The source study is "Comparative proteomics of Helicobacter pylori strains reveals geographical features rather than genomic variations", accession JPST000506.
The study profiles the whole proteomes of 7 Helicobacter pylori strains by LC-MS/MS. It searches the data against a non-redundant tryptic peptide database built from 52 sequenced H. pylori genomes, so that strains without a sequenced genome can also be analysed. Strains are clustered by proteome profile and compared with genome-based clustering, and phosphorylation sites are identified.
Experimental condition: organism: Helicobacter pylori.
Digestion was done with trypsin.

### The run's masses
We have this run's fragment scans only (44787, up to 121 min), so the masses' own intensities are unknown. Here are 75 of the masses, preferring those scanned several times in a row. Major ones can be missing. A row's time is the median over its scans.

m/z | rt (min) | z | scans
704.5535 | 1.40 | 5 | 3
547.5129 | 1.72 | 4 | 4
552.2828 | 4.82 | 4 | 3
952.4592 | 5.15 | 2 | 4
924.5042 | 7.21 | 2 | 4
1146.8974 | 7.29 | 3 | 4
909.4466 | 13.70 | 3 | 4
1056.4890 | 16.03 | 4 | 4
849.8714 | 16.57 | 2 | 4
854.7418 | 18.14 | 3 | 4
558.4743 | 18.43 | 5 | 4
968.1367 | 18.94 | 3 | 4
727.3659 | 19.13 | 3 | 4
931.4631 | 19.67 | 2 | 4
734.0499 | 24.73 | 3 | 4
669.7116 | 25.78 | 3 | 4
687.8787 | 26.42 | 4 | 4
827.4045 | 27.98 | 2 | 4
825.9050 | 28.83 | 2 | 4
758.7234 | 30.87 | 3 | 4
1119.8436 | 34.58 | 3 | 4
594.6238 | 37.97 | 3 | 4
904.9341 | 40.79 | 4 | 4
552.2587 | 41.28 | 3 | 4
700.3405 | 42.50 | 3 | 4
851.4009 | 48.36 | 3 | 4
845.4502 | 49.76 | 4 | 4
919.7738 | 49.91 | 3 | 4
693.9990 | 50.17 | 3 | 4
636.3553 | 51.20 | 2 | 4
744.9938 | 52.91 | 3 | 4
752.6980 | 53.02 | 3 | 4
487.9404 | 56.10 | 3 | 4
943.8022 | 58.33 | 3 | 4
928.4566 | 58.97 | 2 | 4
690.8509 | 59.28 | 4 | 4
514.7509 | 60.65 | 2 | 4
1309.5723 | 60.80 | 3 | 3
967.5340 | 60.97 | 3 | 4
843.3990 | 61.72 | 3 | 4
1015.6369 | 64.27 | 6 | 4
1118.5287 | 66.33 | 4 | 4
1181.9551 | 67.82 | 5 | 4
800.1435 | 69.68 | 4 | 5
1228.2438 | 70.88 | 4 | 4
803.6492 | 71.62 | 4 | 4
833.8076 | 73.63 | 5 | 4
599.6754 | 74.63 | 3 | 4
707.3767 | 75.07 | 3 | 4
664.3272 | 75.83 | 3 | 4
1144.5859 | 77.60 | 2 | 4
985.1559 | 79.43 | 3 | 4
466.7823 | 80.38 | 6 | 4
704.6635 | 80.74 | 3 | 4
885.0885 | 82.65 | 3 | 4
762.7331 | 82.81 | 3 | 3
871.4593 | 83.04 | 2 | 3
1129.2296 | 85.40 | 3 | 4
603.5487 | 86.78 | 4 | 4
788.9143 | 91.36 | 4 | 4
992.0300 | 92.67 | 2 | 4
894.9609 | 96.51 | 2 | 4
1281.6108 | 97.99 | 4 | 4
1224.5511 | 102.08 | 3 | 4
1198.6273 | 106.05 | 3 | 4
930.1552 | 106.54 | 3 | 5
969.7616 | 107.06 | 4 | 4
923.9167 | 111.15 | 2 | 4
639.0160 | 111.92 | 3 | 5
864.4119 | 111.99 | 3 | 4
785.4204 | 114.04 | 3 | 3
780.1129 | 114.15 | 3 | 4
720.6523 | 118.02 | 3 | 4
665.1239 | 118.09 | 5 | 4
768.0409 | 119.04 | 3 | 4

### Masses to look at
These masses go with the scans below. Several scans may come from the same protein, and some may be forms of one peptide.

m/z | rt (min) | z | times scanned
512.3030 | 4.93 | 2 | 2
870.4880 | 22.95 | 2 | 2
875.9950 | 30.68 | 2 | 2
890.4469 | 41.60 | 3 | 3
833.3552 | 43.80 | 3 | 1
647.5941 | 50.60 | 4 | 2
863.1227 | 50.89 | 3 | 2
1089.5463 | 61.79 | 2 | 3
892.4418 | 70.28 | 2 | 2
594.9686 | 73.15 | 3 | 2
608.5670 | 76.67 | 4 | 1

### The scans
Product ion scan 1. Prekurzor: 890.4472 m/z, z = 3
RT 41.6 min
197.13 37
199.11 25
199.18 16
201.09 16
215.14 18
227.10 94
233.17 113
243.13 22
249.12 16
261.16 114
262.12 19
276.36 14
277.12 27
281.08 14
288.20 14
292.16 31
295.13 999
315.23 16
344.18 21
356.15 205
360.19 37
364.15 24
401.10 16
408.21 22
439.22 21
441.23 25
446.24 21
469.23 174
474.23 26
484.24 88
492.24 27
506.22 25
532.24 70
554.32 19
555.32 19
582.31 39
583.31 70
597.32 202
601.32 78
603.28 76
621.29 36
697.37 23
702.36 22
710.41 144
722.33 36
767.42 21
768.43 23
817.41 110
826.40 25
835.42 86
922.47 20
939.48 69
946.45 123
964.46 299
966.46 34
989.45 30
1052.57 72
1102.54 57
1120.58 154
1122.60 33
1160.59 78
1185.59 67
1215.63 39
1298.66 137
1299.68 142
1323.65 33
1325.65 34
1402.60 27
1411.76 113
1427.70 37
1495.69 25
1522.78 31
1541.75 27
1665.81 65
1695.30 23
ID: EAYKETLEPVYGDGIKPEEIIFE
ID confidence: 99%
Peak assignments: {"295.13": "y(2)", "408.21": "y(3)", "201.09": "b(2)", "364.15": "b(3)", "492.24": "b(4)", "621.29": "b(5)", "722.33": "b(6)", "835.42": "b(7)", "964.46": "b(8)", "1160.59": "b(10)", "1323.65": "b(11)", "1495.69": "b(13)", "1665.81": "b(15)", "277.12": "y(2)-H2O", "474.23": "b(4)-H2O", "603.28": "b(5)-H2O", "817.41": "b(7)-H2O", "946.45": "b(8)-H2O", "197.13": "int PV", "199.11": "int EP-CO", "215.14": "int TL", "227.10": "int EP", "233.17": "int IF-CO", "243.13": "int LE", "261.16": "int IF", "292.16": "int YK", "344.18": "int ETL", "356.15": "int PEE", "360.19": "int PVY", "441.23": "int TLEP", "469.23": "int PEEI", "484.24": "int KPEE", "532.24": "int PVYGD", "582.31": "int PEEII"}

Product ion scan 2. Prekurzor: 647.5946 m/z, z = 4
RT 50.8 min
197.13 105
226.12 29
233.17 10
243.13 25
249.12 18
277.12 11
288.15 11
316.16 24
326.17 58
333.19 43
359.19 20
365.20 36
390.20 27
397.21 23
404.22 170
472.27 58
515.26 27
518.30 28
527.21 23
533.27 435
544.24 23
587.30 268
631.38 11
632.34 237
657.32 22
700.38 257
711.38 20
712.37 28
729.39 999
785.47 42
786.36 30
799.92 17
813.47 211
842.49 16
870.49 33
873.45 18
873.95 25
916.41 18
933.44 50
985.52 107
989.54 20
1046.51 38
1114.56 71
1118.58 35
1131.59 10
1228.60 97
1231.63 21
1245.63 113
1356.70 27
ID: RMALDLLGDENKIEFIPVEASAR
ID confidence: 99%
Peak assignments: {"333.19": "y(3)", "404.22": "y(4)", "533.27": "y(5)", "632.34": "y(6)", "729.39": "y(7)", "365.20": "y(7) 2+", "989.54": "y(9)", "1118.58": "y(10)", "288.15": "b(2)", "359.19": "b(3)", "472.27": "b(4)", "587.30": "b(5)", "700.38": "b(6)", "813.47": "b(7)", "870.49": "b(8)", "985.52": "b(9)", "1114.56": "b(10)", "1228.60": "b(11)", "1356.70": "b(12)", "799.92": "b(14) 2+", "873.45": "b(15) 2+", "316.16": "y(3)-NH3", "515.26": "y(5)-H2O", "711.38": "y(7)-H2O", "712.37": "y(7)-NH3", "785.47": "a(7)", "842.49": "a(8)", "197.13": "int PV", "243.13": "int IE", "249.12": "int EF-CO", "277.12": "int EF", "326.17": "int PVE", "390.20": "int IEF", "397.21": "int PVEA", "518.30": "int KIEF", "873.95": "b(15) 2+ isotope"}

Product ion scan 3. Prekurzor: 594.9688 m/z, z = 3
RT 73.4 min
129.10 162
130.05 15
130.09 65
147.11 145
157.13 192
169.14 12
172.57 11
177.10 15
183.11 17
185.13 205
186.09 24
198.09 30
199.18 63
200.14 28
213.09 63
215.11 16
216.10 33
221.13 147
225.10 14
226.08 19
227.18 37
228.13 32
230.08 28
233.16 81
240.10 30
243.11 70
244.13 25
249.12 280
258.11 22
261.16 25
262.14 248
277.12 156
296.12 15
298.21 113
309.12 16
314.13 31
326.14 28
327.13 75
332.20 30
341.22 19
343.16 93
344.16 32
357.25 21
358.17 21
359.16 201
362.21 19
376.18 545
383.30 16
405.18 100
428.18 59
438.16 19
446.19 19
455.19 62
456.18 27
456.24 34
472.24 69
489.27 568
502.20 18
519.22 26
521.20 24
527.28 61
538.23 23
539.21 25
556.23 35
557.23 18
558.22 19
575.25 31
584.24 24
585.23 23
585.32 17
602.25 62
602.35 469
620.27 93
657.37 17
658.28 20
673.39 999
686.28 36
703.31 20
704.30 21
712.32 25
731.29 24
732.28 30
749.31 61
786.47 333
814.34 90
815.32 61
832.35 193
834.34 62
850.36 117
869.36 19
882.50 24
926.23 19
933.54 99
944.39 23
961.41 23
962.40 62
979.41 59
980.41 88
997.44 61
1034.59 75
ID: FEQNTETFLALLNDK
ID confidence: 99%
Peak assignments: {"147.11": "y(1)", "262.14": "y(2)", "376.18": "y(3)", "489.27": "y(4)", "602.35": "y(5)", "673.39": "y(6)", "786.47": "y(7)", "933.54": "y(8)", "1034.59": "y(9)", "277.12": "b(2)", "405.18": "b(3)", "519.22": "b(4)", "620.27": "b(5)", "749.31": "b(6)", "850.36": "b(7)", "129.10": "y(1)-H2O", "130.09": "y(1)-NH3", "244.13": "y(2)-H2O", "358.17": "y(3)-H2O", "359.16": "y(3)-NH3", "472.24": "y(4)-NH3", "585.32": "y(5)-NH3", "502.20": "b(4)-NH3", "602.25": "b(5)-H2O", "731.29": "b(6)-H2O", "732.28": "b(6)-NH3", "832.35": "b(7)-H2O", "979.41": "b(8)-H2O", "249.12": "a(2)", "157.13": "int LA-CO", "185.13": "int LA", "198.09": "int NT-H2O", "199.18": "int LL-CO", "200.14": "int LN-CO", "215.11": "int QN-CO", "216.10": "int NT", "227.18": "int LL", "228.13": "int LN", "230.08": "int ND", "233.16": "int FL-CO", "240.10": "int EQ-H2O", "243.11": "int QN", "258.11": "int EQ", "261.16": "int FL", "298.21": "int LAL", "332.20": "int FLA", "341.22": "int LLN", "343.16": "int LND", "344.16": "int QNT", "446.19": "int NTET", "456.24": "int LLND"}

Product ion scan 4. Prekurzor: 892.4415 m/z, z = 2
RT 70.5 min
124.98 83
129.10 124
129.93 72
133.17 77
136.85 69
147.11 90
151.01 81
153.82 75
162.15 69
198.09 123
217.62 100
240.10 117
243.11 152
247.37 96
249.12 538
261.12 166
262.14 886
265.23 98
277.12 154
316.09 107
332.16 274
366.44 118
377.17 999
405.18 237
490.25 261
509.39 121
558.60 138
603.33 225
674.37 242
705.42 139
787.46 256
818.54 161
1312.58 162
Against scan 3, this peptide measures about 0.98 Da heavier. Recurring here: scan 3's b(2), b(3), y(1) and y(2). Shifted by that mass: scan 3's y(3) to 377.17, y(4) to 490.25, y(5) to 603.33, y(6) to 674.37, y(7) to 787.46.
ID: FEQNTETFLALLN[+0.9840]DK
ID confidence: 99%
Peak assignments: {"147.11": "y(1)", "262.14": "y(2)", "377.17": "y(3)", "490.25": "y(4)", "603.33": "y(5)", "674.37": "y(6)", "787.46": "y(7)", "277.12": "b(2)", "405.18": "b(3)", "129.10": "y(1)-H2O", "249.12": "a(2)", "243.11": "int QN"}

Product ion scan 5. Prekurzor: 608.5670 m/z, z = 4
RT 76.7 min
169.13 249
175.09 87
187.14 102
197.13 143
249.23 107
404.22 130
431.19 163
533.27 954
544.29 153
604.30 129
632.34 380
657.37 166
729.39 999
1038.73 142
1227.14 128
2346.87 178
Compared with scan 2, this peptide measures about 156.11 Da lighter. Shared peaks include that scan's y(4), y(5), y(6) and y(7). Moved by the same mass: scan 2's b(5) to 431.19 (b(4) here), b(7) to 657.37 (b(6) here).
ID: MALDLLGDENKIEFIPVEASAR
ID confidence: 90%
Peak assignments: {"404.22": "y(4)", "533.27": "y(5)", "632.34": "y(6)", "729.39": "y(7)", "431.19": "b(4)", "544.29": "b(5)", "657.37": "b(6)", "175.09": "a(2)", "169.13": "int PV-CO", "197.13": "int PV"}

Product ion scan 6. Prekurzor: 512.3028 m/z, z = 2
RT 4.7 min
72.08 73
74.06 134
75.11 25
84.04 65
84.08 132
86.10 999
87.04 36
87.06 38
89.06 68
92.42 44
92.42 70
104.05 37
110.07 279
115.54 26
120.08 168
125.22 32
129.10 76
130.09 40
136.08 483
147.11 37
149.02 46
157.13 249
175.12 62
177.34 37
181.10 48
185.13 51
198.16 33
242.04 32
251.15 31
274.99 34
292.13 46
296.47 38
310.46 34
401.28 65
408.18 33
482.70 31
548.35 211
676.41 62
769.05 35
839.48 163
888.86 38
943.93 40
ID: ALYQFILR
ID confidence: 98%
Peak assignments: {"175.12": "y(1)", "401.28": "y(3)", "548.35": "y(4)", "676.41": "y(5)", "839.48": "y(6)", "185.13": "b(2)", "157.13": "a(2)", "292.13": "int YQ", "84.04": "Imm-Q-NH3", "86.10": "Imm-L/I", "120.08": "Imm-F", "136.08": "Imm-Y"}

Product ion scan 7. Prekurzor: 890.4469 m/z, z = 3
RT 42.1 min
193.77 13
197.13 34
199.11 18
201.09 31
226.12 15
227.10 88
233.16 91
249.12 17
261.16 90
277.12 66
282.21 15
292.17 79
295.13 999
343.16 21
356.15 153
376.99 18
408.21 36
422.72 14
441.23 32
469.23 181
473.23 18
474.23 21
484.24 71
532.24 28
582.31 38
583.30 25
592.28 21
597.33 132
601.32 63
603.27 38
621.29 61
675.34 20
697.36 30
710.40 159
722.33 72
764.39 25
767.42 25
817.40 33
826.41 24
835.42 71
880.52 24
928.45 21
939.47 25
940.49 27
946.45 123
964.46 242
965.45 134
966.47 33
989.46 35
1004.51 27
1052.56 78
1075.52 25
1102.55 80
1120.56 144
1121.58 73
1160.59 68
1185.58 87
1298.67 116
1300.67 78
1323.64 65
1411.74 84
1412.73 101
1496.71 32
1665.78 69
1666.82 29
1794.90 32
The same precursor as scan 1. Shared peaks include that scan's b(6), b(7), b(8), b(10), b(11), b(15), y(2) and y(3).
ID: EAYKETLEPVYGDGIKPEEIIFE
ID confidence: 90%
Peak assignments: {"295.13": "y(2)", "408.21": "y(3)", "1004.51": "y(8)", "201.09": "b(2)", "621.29": "b(5)", "722.33": "b(6)", "835.42": "b(7)", "964.46": "b(8)", "1160.59": "b(10)", "1323.64": "b(11)", "1665.78": "b(15)", "277.12": "y(2)-H2O", "474.23": "b(4)-H2O", "603.27": "b(5)-H2O", "817.40": "b(7)-H2O", "946.45": "b(8)-H2O", "197.13": "int PV", "199.11": "int EP-CO", "227.10": "int EP", "233.16": "int IF-CO", "261.16": "int IF", "292.17": "int YK", "343.16": "int GDGI", "356.15": "int PEE", "441.23": "int TLEP", "469.23": "int PEEI", "473.23": "int ETLE", "484.24": "int KPEE", "532.24": "int PVYGD", "582.31": "int PEEII"}

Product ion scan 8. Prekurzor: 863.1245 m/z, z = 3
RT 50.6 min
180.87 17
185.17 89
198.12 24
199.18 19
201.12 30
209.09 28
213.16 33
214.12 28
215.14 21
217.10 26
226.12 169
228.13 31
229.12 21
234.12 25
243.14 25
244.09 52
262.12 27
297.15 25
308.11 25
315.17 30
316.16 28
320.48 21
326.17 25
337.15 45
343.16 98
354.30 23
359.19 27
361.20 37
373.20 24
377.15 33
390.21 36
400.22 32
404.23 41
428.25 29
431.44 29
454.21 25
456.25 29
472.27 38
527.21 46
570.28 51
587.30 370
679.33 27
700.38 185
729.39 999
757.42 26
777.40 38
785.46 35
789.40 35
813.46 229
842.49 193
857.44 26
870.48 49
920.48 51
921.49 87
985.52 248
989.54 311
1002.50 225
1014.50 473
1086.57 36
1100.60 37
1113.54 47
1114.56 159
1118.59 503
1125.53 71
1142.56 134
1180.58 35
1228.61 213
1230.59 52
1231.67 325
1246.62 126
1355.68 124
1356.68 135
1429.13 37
The same neutral mass as scan 2, in a different charge state and at about the same time. Recurring here: that scan's b(9), b(10), b(11), b(12), y(4), y(7), y(9) and y(10).
ID: RMALDLLGDENKIEFIPVEASAR
ID confidence: 99%
Peak assignments: {"404.23": "y(4)", "729.39": "y(7)", "842.49": "y(8)", "989.54": "y(9)", "1118.59": "y(10)", "1231.67": "y(11)", "359.19": "b(3)", "472.27": "b(4)", "587.30": "b(5)", "700.38": "b(6)", "813.46": "b(7)", "870.48": "b(8)", "985.52": "b(9)", "1114.56": "b(10)", "1228.61": "b(11)", "1356.68": "b(12)", "316.16": "y(3)-NH3", "570.28": "b(5)-NH3", "921.49": "b(16)-NH3 2+", "1086.57": "a(10)", "857.44": "parent-NH3 3+", "201.12": "int LD-CO", "215.14": "int IE-CO", "229.12": "int LD", "243.14": "int IE", "244.09": "int EN", "326.17": "int PVE", "390.21": "int IEF"}

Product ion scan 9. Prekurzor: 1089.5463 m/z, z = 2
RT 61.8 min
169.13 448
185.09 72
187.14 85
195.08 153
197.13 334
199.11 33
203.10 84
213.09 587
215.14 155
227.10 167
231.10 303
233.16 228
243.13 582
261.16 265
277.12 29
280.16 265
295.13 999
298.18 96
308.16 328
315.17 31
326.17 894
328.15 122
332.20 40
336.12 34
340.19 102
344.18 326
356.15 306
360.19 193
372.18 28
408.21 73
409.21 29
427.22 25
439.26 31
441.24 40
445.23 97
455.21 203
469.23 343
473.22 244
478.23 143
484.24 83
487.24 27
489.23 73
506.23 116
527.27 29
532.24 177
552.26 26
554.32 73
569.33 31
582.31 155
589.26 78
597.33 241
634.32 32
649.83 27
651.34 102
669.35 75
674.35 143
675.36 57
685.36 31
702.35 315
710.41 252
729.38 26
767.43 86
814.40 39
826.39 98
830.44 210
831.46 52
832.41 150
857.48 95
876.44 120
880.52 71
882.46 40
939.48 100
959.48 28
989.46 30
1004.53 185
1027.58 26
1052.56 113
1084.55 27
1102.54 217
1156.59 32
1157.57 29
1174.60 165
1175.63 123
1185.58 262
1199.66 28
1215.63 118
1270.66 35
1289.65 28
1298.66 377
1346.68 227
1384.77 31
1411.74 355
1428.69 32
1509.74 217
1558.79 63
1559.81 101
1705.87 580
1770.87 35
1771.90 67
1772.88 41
Against scan 7, this peptide measures about 491.24 Da lighter. Recurring here: scan 7's y(2), y(3) and y(8). Shifted by that mass: scan 7's b(7) to 344.18 (b(3) here), b(8) to 473.22 (b(4) here), b(10) to 669.35 (b(6) here), b(11) to 832.41 (b(7) here).
ID: ETLEPVYGDGIKPEEIIFE
ID confidence: 99%
Peak assignments: {"295.13": "y(2)", "408.21": "y(3)", "876.44": "y(7)", "1004.53": "y(8)", "1289.65": "y(11)", "1346.68": "y(12)", "1509.74": "y(13)", "1705.87": "y(15)", "231.10": "b(2)", "344.18": "b(3)", "473.22": "b(4)", "669.35": "b(6)", "832.41": "b(7)", "1770.87": "b(16)", "277.12": "y(2)-H2O", "213.09": "b(2)-H2O", "326.17": "b(3)-H2O", "455.21": "b(4)-H2O", "552.26": "b(5)-H2O", "651.34": "b(6)-H2O", "814.40": "b(7)-H2O", "203.10": "a(2)", "445.23": "a(4)", "336.12": "int YGD", "340.19": "int LEP", "356.15": "int PEE", "360.19": "int PVY", "372.18": "int EEI", "439.26": "int LEPV", "441.24": "int TLEP", "469.23": "int PEEI", "484.24": "int KPEE", "489.23": "int EPVY", "532.24": "int PVYGD", "582.31": "int PEEII", "589.26": "int PVYGDG", "729.38": "int PEEIIF"}

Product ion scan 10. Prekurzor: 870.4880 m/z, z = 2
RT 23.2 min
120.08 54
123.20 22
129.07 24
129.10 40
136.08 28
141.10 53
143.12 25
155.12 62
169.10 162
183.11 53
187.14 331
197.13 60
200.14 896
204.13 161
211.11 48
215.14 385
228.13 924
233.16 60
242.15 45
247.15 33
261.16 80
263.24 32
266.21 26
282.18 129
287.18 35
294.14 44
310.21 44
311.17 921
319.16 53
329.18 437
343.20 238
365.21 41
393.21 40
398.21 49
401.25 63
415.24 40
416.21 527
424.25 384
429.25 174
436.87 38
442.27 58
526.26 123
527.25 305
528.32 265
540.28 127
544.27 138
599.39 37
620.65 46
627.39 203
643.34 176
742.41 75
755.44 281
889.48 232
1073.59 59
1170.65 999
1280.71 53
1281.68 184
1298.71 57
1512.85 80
ID: NITLQPAIFVVQPDGK
ID confidence: 99%
Peak assignments: {"204.13": "y(2)", "319.16": "y(3)", "416.21": "y(4)", "544.27": "y(5)", "643.34": "y(6)", "742.41": "y(7)", "889.48": "y(8)", "1073.59": "y(10)", "1170.65": "y(11)", "1298.71": "y(12)", "1512.85": "y(14)", "228.13": "b(2)", "329.18": "b(3)", "442.27": "b(4)", "129.10": "y(1)-H2O", "398.21": "y(4)-H2O", "526.26": "y(5)-H2O", "527.25": "y(5)-NH3", "1280.71": "y(12)-H2O", "1281.68": "y(12)-NH3", "211.11": "b(2)-NH3", "311.17": "b(3)-H2O", "424.25": "b(4)-H2O", "200.14": "a(2)", "141.10": "int PA-CO", "169.10": "int PA", "187.14": "int IT-CO", "197.13": "int IT-H2O", "215.14": "int IT", "233.16": "int IF-CO", "242.15": "int LQ", "247.15": "int FV", "261.16": "int IF", "282.18": "int PAI", "343.20": "int TLQ", "429.25": "int PAIF", "627.39": "int PAIFVV", "120.08": "Imm-F"}

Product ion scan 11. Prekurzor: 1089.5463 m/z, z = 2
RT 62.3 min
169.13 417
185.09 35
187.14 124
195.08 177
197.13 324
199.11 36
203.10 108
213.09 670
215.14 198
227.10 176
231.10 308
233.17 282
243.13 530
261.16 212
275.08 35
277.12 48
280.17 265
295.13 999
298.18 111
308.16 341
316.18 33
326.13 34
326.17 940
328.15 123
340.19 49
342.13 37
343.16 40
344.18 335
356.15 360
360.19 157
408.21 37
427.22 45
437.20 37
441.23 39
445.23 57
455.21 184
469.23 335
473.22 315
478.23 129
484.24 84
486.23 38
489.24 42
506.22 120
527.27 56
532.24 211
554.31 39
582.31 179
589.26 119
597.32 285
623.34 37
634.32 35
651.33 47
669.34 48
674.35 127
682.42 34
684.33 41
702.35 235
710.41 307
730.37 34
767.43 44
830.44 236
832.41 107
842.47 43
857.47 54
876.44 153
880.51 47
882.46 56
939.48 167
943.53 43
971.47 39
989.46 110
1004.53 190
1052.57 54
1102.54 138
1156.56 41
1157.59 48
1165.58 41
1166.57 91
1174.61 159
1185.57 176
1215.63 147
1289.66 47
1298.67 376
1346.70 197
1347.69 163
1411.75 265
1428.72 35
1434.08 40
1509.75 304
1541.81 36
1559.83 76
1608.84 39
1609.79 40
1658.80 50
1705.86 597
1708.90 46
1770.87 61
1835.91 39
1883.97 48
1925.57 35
Same precursor as scan 9. Recurring here: that scan's y(2), y(3), y(7), y(8), y(11), y(12), y(13) and y(15).
ID: ETLEPVYGDGIKPEEIIFE
ID confidence: 99%
Peak assignments: {"295.13": "y(2)", "408.21": "y(3)", "876.44": "y(7)", "1004.53": "y(8)", "1289.66": "y(11)", "1346.70": "y(12)", "1509.75": "y(13)", "1705.86": "y(15)", "231.10": "b(2)", "344.18": "b(3)", "473.22": "b(4)", "669.34": "b(6)", "832.41": "b(7)", "1770.87": "b(16)", "1883.97": "b(17)", "277.12": "y(2)-H2O", "213.09": "b(2)-H2O", "326.17": "b(3)-H2O", "455.21": "b(4)-H2O", "651.33": "b(6)-H2O", "1156.56": "b(11)-H2O", "203.10": "a(2)", "316.18": "a(3)", "445.23": "a(4)", "340.19": "int LEP", "343.16": "int GDGI", "356.15": "int PEE", "360.19": "int PVY", "441.23": "int TLEP", "469.23": "int PEEI", "489.24": "int EPVY", "532.24": "int PVYGD", "589.26": "int PVYGDG"}

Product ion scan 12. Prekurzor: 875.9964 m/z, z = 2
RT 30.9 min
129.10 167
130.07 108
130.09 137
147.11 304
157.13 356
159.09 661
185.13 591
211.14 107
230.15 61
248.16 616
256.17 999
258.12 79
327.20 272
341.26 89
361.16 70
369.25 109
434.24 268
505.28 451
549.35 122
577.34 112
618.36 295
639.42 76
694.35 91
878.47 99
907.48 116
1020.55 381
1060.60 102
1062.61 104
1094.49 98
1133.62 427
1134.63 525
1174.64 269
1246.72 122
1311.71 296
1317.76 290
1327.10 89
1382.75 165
ID: AIALAHDNTLLLAWTK
ID confidence: 99%
Peak assignments: {"147.11": "y(1)", "248.16": "y(2)", "434.24": "y(3)", "505.28": "y(4)", "618.36": "y(5)", "1174.64": "y(10)", "1311.71": "y(11)", "1382.75": "y(12)", "185.13": "b(2)", "256.17": "b(3)", "369.25": "b(4)", "577.34": "b(6)", "1020.55": "b(10)", "1133.62": "b(11)", "1246.72": "b(12)", "1317.76": "b(13)", "129.10": "y(1)-H2O", "130.09": "y(1)-NH3", "230.15": "y(2)-H2O", "157.13": "a(2)", "341.26": "a(4)", "549.35": "a(6)", "258.12": "int AW", "159.09": "Imm-W", "1134.63": "b(11) isotope"}

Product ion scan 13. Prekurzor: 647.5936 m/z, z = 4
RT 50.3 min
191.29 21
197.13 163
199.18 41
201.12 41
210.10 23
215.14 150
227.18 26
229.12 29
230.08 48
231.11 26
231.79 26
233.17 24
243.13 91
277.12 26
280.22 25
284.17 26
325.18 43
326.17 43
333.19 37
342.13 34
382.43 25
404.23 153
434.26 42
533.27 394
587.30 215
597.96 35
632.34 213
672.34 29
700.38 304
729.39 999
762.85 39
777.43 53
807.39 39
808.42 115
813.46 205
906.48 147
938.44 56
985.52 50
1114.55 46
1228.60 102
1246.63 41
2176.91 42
The same precursor as scan 2. Recurring here: scan 2's b(9), b(10), b(11), y(3), y(4), y(5), y(6) and y(7).
ID: RMALDLLGDENKIEFIPVEASAR
ID confidence: 99%
Peak assignments: {"333.19": "y(3)", "404.23": "y(4)", "533.27": "y(5)", "632.34": "y(6)", "729.39": "y(7)", "587.30": "b(5)", "700.38": "b(6)", "813.46": "b(7)", "985.52": "b(9)", "1114.55": "b(10)", "1228.60": "b(11)", "197.13": "int PV", "199.18": "int LL-CO", "201.12": "int LD-CO", "215.14": "int IE-CO", "227.18": "int LL", "229.12": "int LD", "243.13": "int IE", "277.12": "int EF", "326.17": "int PVE"}

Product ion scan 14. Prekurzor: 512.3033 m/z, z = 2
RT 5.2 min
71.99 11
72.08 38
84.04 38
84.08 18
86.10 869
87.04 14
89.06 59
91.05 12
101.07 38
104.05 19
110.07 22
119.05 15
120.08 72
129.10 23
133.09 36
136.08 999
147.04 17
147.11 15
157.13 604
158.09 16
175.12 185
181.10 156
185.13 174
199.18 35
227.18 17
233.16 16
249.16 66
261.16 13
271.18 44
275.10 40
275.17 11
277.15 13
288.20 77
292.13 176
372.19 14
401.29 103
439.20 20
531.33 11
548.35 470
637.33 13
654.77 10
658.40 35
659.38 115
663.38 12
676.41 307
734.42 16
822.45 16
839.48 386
The same precursor as scan 6. Recurring here: that scan's b(2), y(1), y(3), y(4), y(5) and y(6).
ID: ALYQFILR
ID confidence: 99%
Peak assignments: {"175.12": "y(1)", "288.20": "y(2)", "401.29": "y(3)", "548.35": "y(4)", "676.41": "y(5)", "839.48": "y(6)", "185.13": "b(2)", "158.09": "y(1)-NH3", "271.18": "y(2)-NH3", "531.33": "y(4)-NH3", "659.38": "y(5)-NH3", "822.45": "y(6)-NH3", "157.13": "a(2)", "199.18": "int IL-CO", "227.18": "int IL", "233.16": "int FI-CO", "249.16": "int LY-CO", "261.16": "int FI", "277.15": "int LY", "292.13": "int YQ", "439.20": "int YQF", "84.04": "Imm-Q-NH3", "86.10": "Imm-L/I", "101.07": "Imm-Q", "120.08": "Imm-F", "136.08": "Imm-Y"}

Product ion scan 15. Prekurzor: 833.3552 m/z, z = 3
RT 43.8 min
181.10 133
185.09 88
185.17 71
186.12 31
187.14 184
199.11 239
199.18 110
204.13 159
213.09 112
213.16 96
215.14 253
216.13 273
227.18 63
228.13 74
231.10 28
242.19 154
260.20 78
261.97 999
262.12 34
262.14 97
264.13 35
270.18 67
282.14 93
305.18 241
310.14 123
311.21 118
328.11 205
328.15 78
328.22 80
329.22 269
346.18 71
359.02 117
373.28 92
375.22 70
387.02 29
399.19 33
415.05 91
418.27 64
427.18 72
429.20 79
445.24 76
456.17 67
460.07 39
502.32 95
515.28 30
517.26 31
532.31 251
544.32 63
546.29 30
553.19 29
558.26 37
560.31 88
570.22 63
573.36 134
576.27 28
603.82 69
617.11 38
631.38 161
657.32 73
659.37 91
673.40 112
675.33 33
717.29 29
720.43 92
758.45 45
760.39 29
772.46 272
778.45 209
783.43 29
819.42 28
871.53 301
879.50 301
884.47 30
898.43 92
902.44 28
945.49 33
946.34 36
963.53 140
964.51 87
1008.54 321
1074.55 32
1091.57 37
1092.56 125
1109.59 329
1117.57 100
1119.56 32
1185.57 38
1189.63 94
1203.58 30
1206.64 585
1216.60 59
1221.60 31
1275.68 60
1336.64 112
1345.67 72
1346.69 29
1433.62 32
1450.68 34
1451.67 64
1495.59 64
ID: none found
Seems to contain ions of: SKIPDDQNFNDEEENFAELLK (3+), giving b(2) 216.13, y(2) 260.20, b(3) 329.22, y(3) 373.28, y(4) 502.32, y(5) 573.36, y(6) 720.43, b(8) 898.43, y(9) 1092.56, y(10) 1221.60, y(12) 1450.68

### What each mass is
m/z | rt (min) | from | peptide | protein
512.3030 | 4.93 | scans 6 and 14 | ALYQFILR | Sodium:calcium antiporter (A0AB36S3F7)
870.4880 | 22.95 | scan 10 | NITLQPAIFVVQPDGK | Sodium:calcium antiporter (A0AB36S3F7)
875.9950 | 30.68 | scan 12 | AIALAHDNTLLLAWTK | a variant or close relative of Transporter substrate-binding domain-containing protein (A0AAE7DUN6)
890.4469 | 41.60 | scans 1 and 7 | EAYKETLEPVYGDGIKPEEIIFE | Transporter substrate-binding domain-containing protein (A0AAE7DUN6)
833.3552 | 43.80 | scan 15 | unlabelled | -
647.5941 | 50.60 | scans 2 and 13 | RMALDLLGDENKIEFIPVEASAR | Transporter substrate-binding domain-containing protein (A0AAE7DUN6)
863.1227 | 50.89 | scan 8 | RMALDLLGDENKIEFIPVEASAR | Transporter substrate-binding domain-containing protein (A0AAE7DUN6)
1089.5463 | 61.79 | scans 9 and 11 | ETLEPVYGDGIKPEEIIFE | Transporter substrate-binding domain-containing protein (A0AAE7DUN6)
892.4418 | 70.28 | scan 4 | FEQNTETFLALLN[+0.9840]DK | Transporter substrate-binding domain-containing protein (A0AAE7DUN6) (or a close relative)
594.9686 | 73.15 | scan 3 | FEQNTETFLALLNDK | Transporter substrate-binding domain-containing protein (A0AAE7DUN6) (or a close relative)
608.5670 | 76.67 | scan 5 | MALDLLGDENKIEFIPVEASAR | Transporter substrate-binding domain-containing protein (A0AAE7DUN6)

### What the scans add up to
- Scans 1, 2, 3, 4, 5, 7, 8, 9, 11, 12 and 13: 6 peptides of Transporter substrate-binding domain-containing protein (HK440_06490, A0AAE7DUN6) or of its close relatives.
- Scans 6, 10 and 14: 2 peptides of Sodium:calcium antiporter (BB468_04475, A0AB36S3F7). These scans cover residues 288-295 and 432-447 of its 522 residues.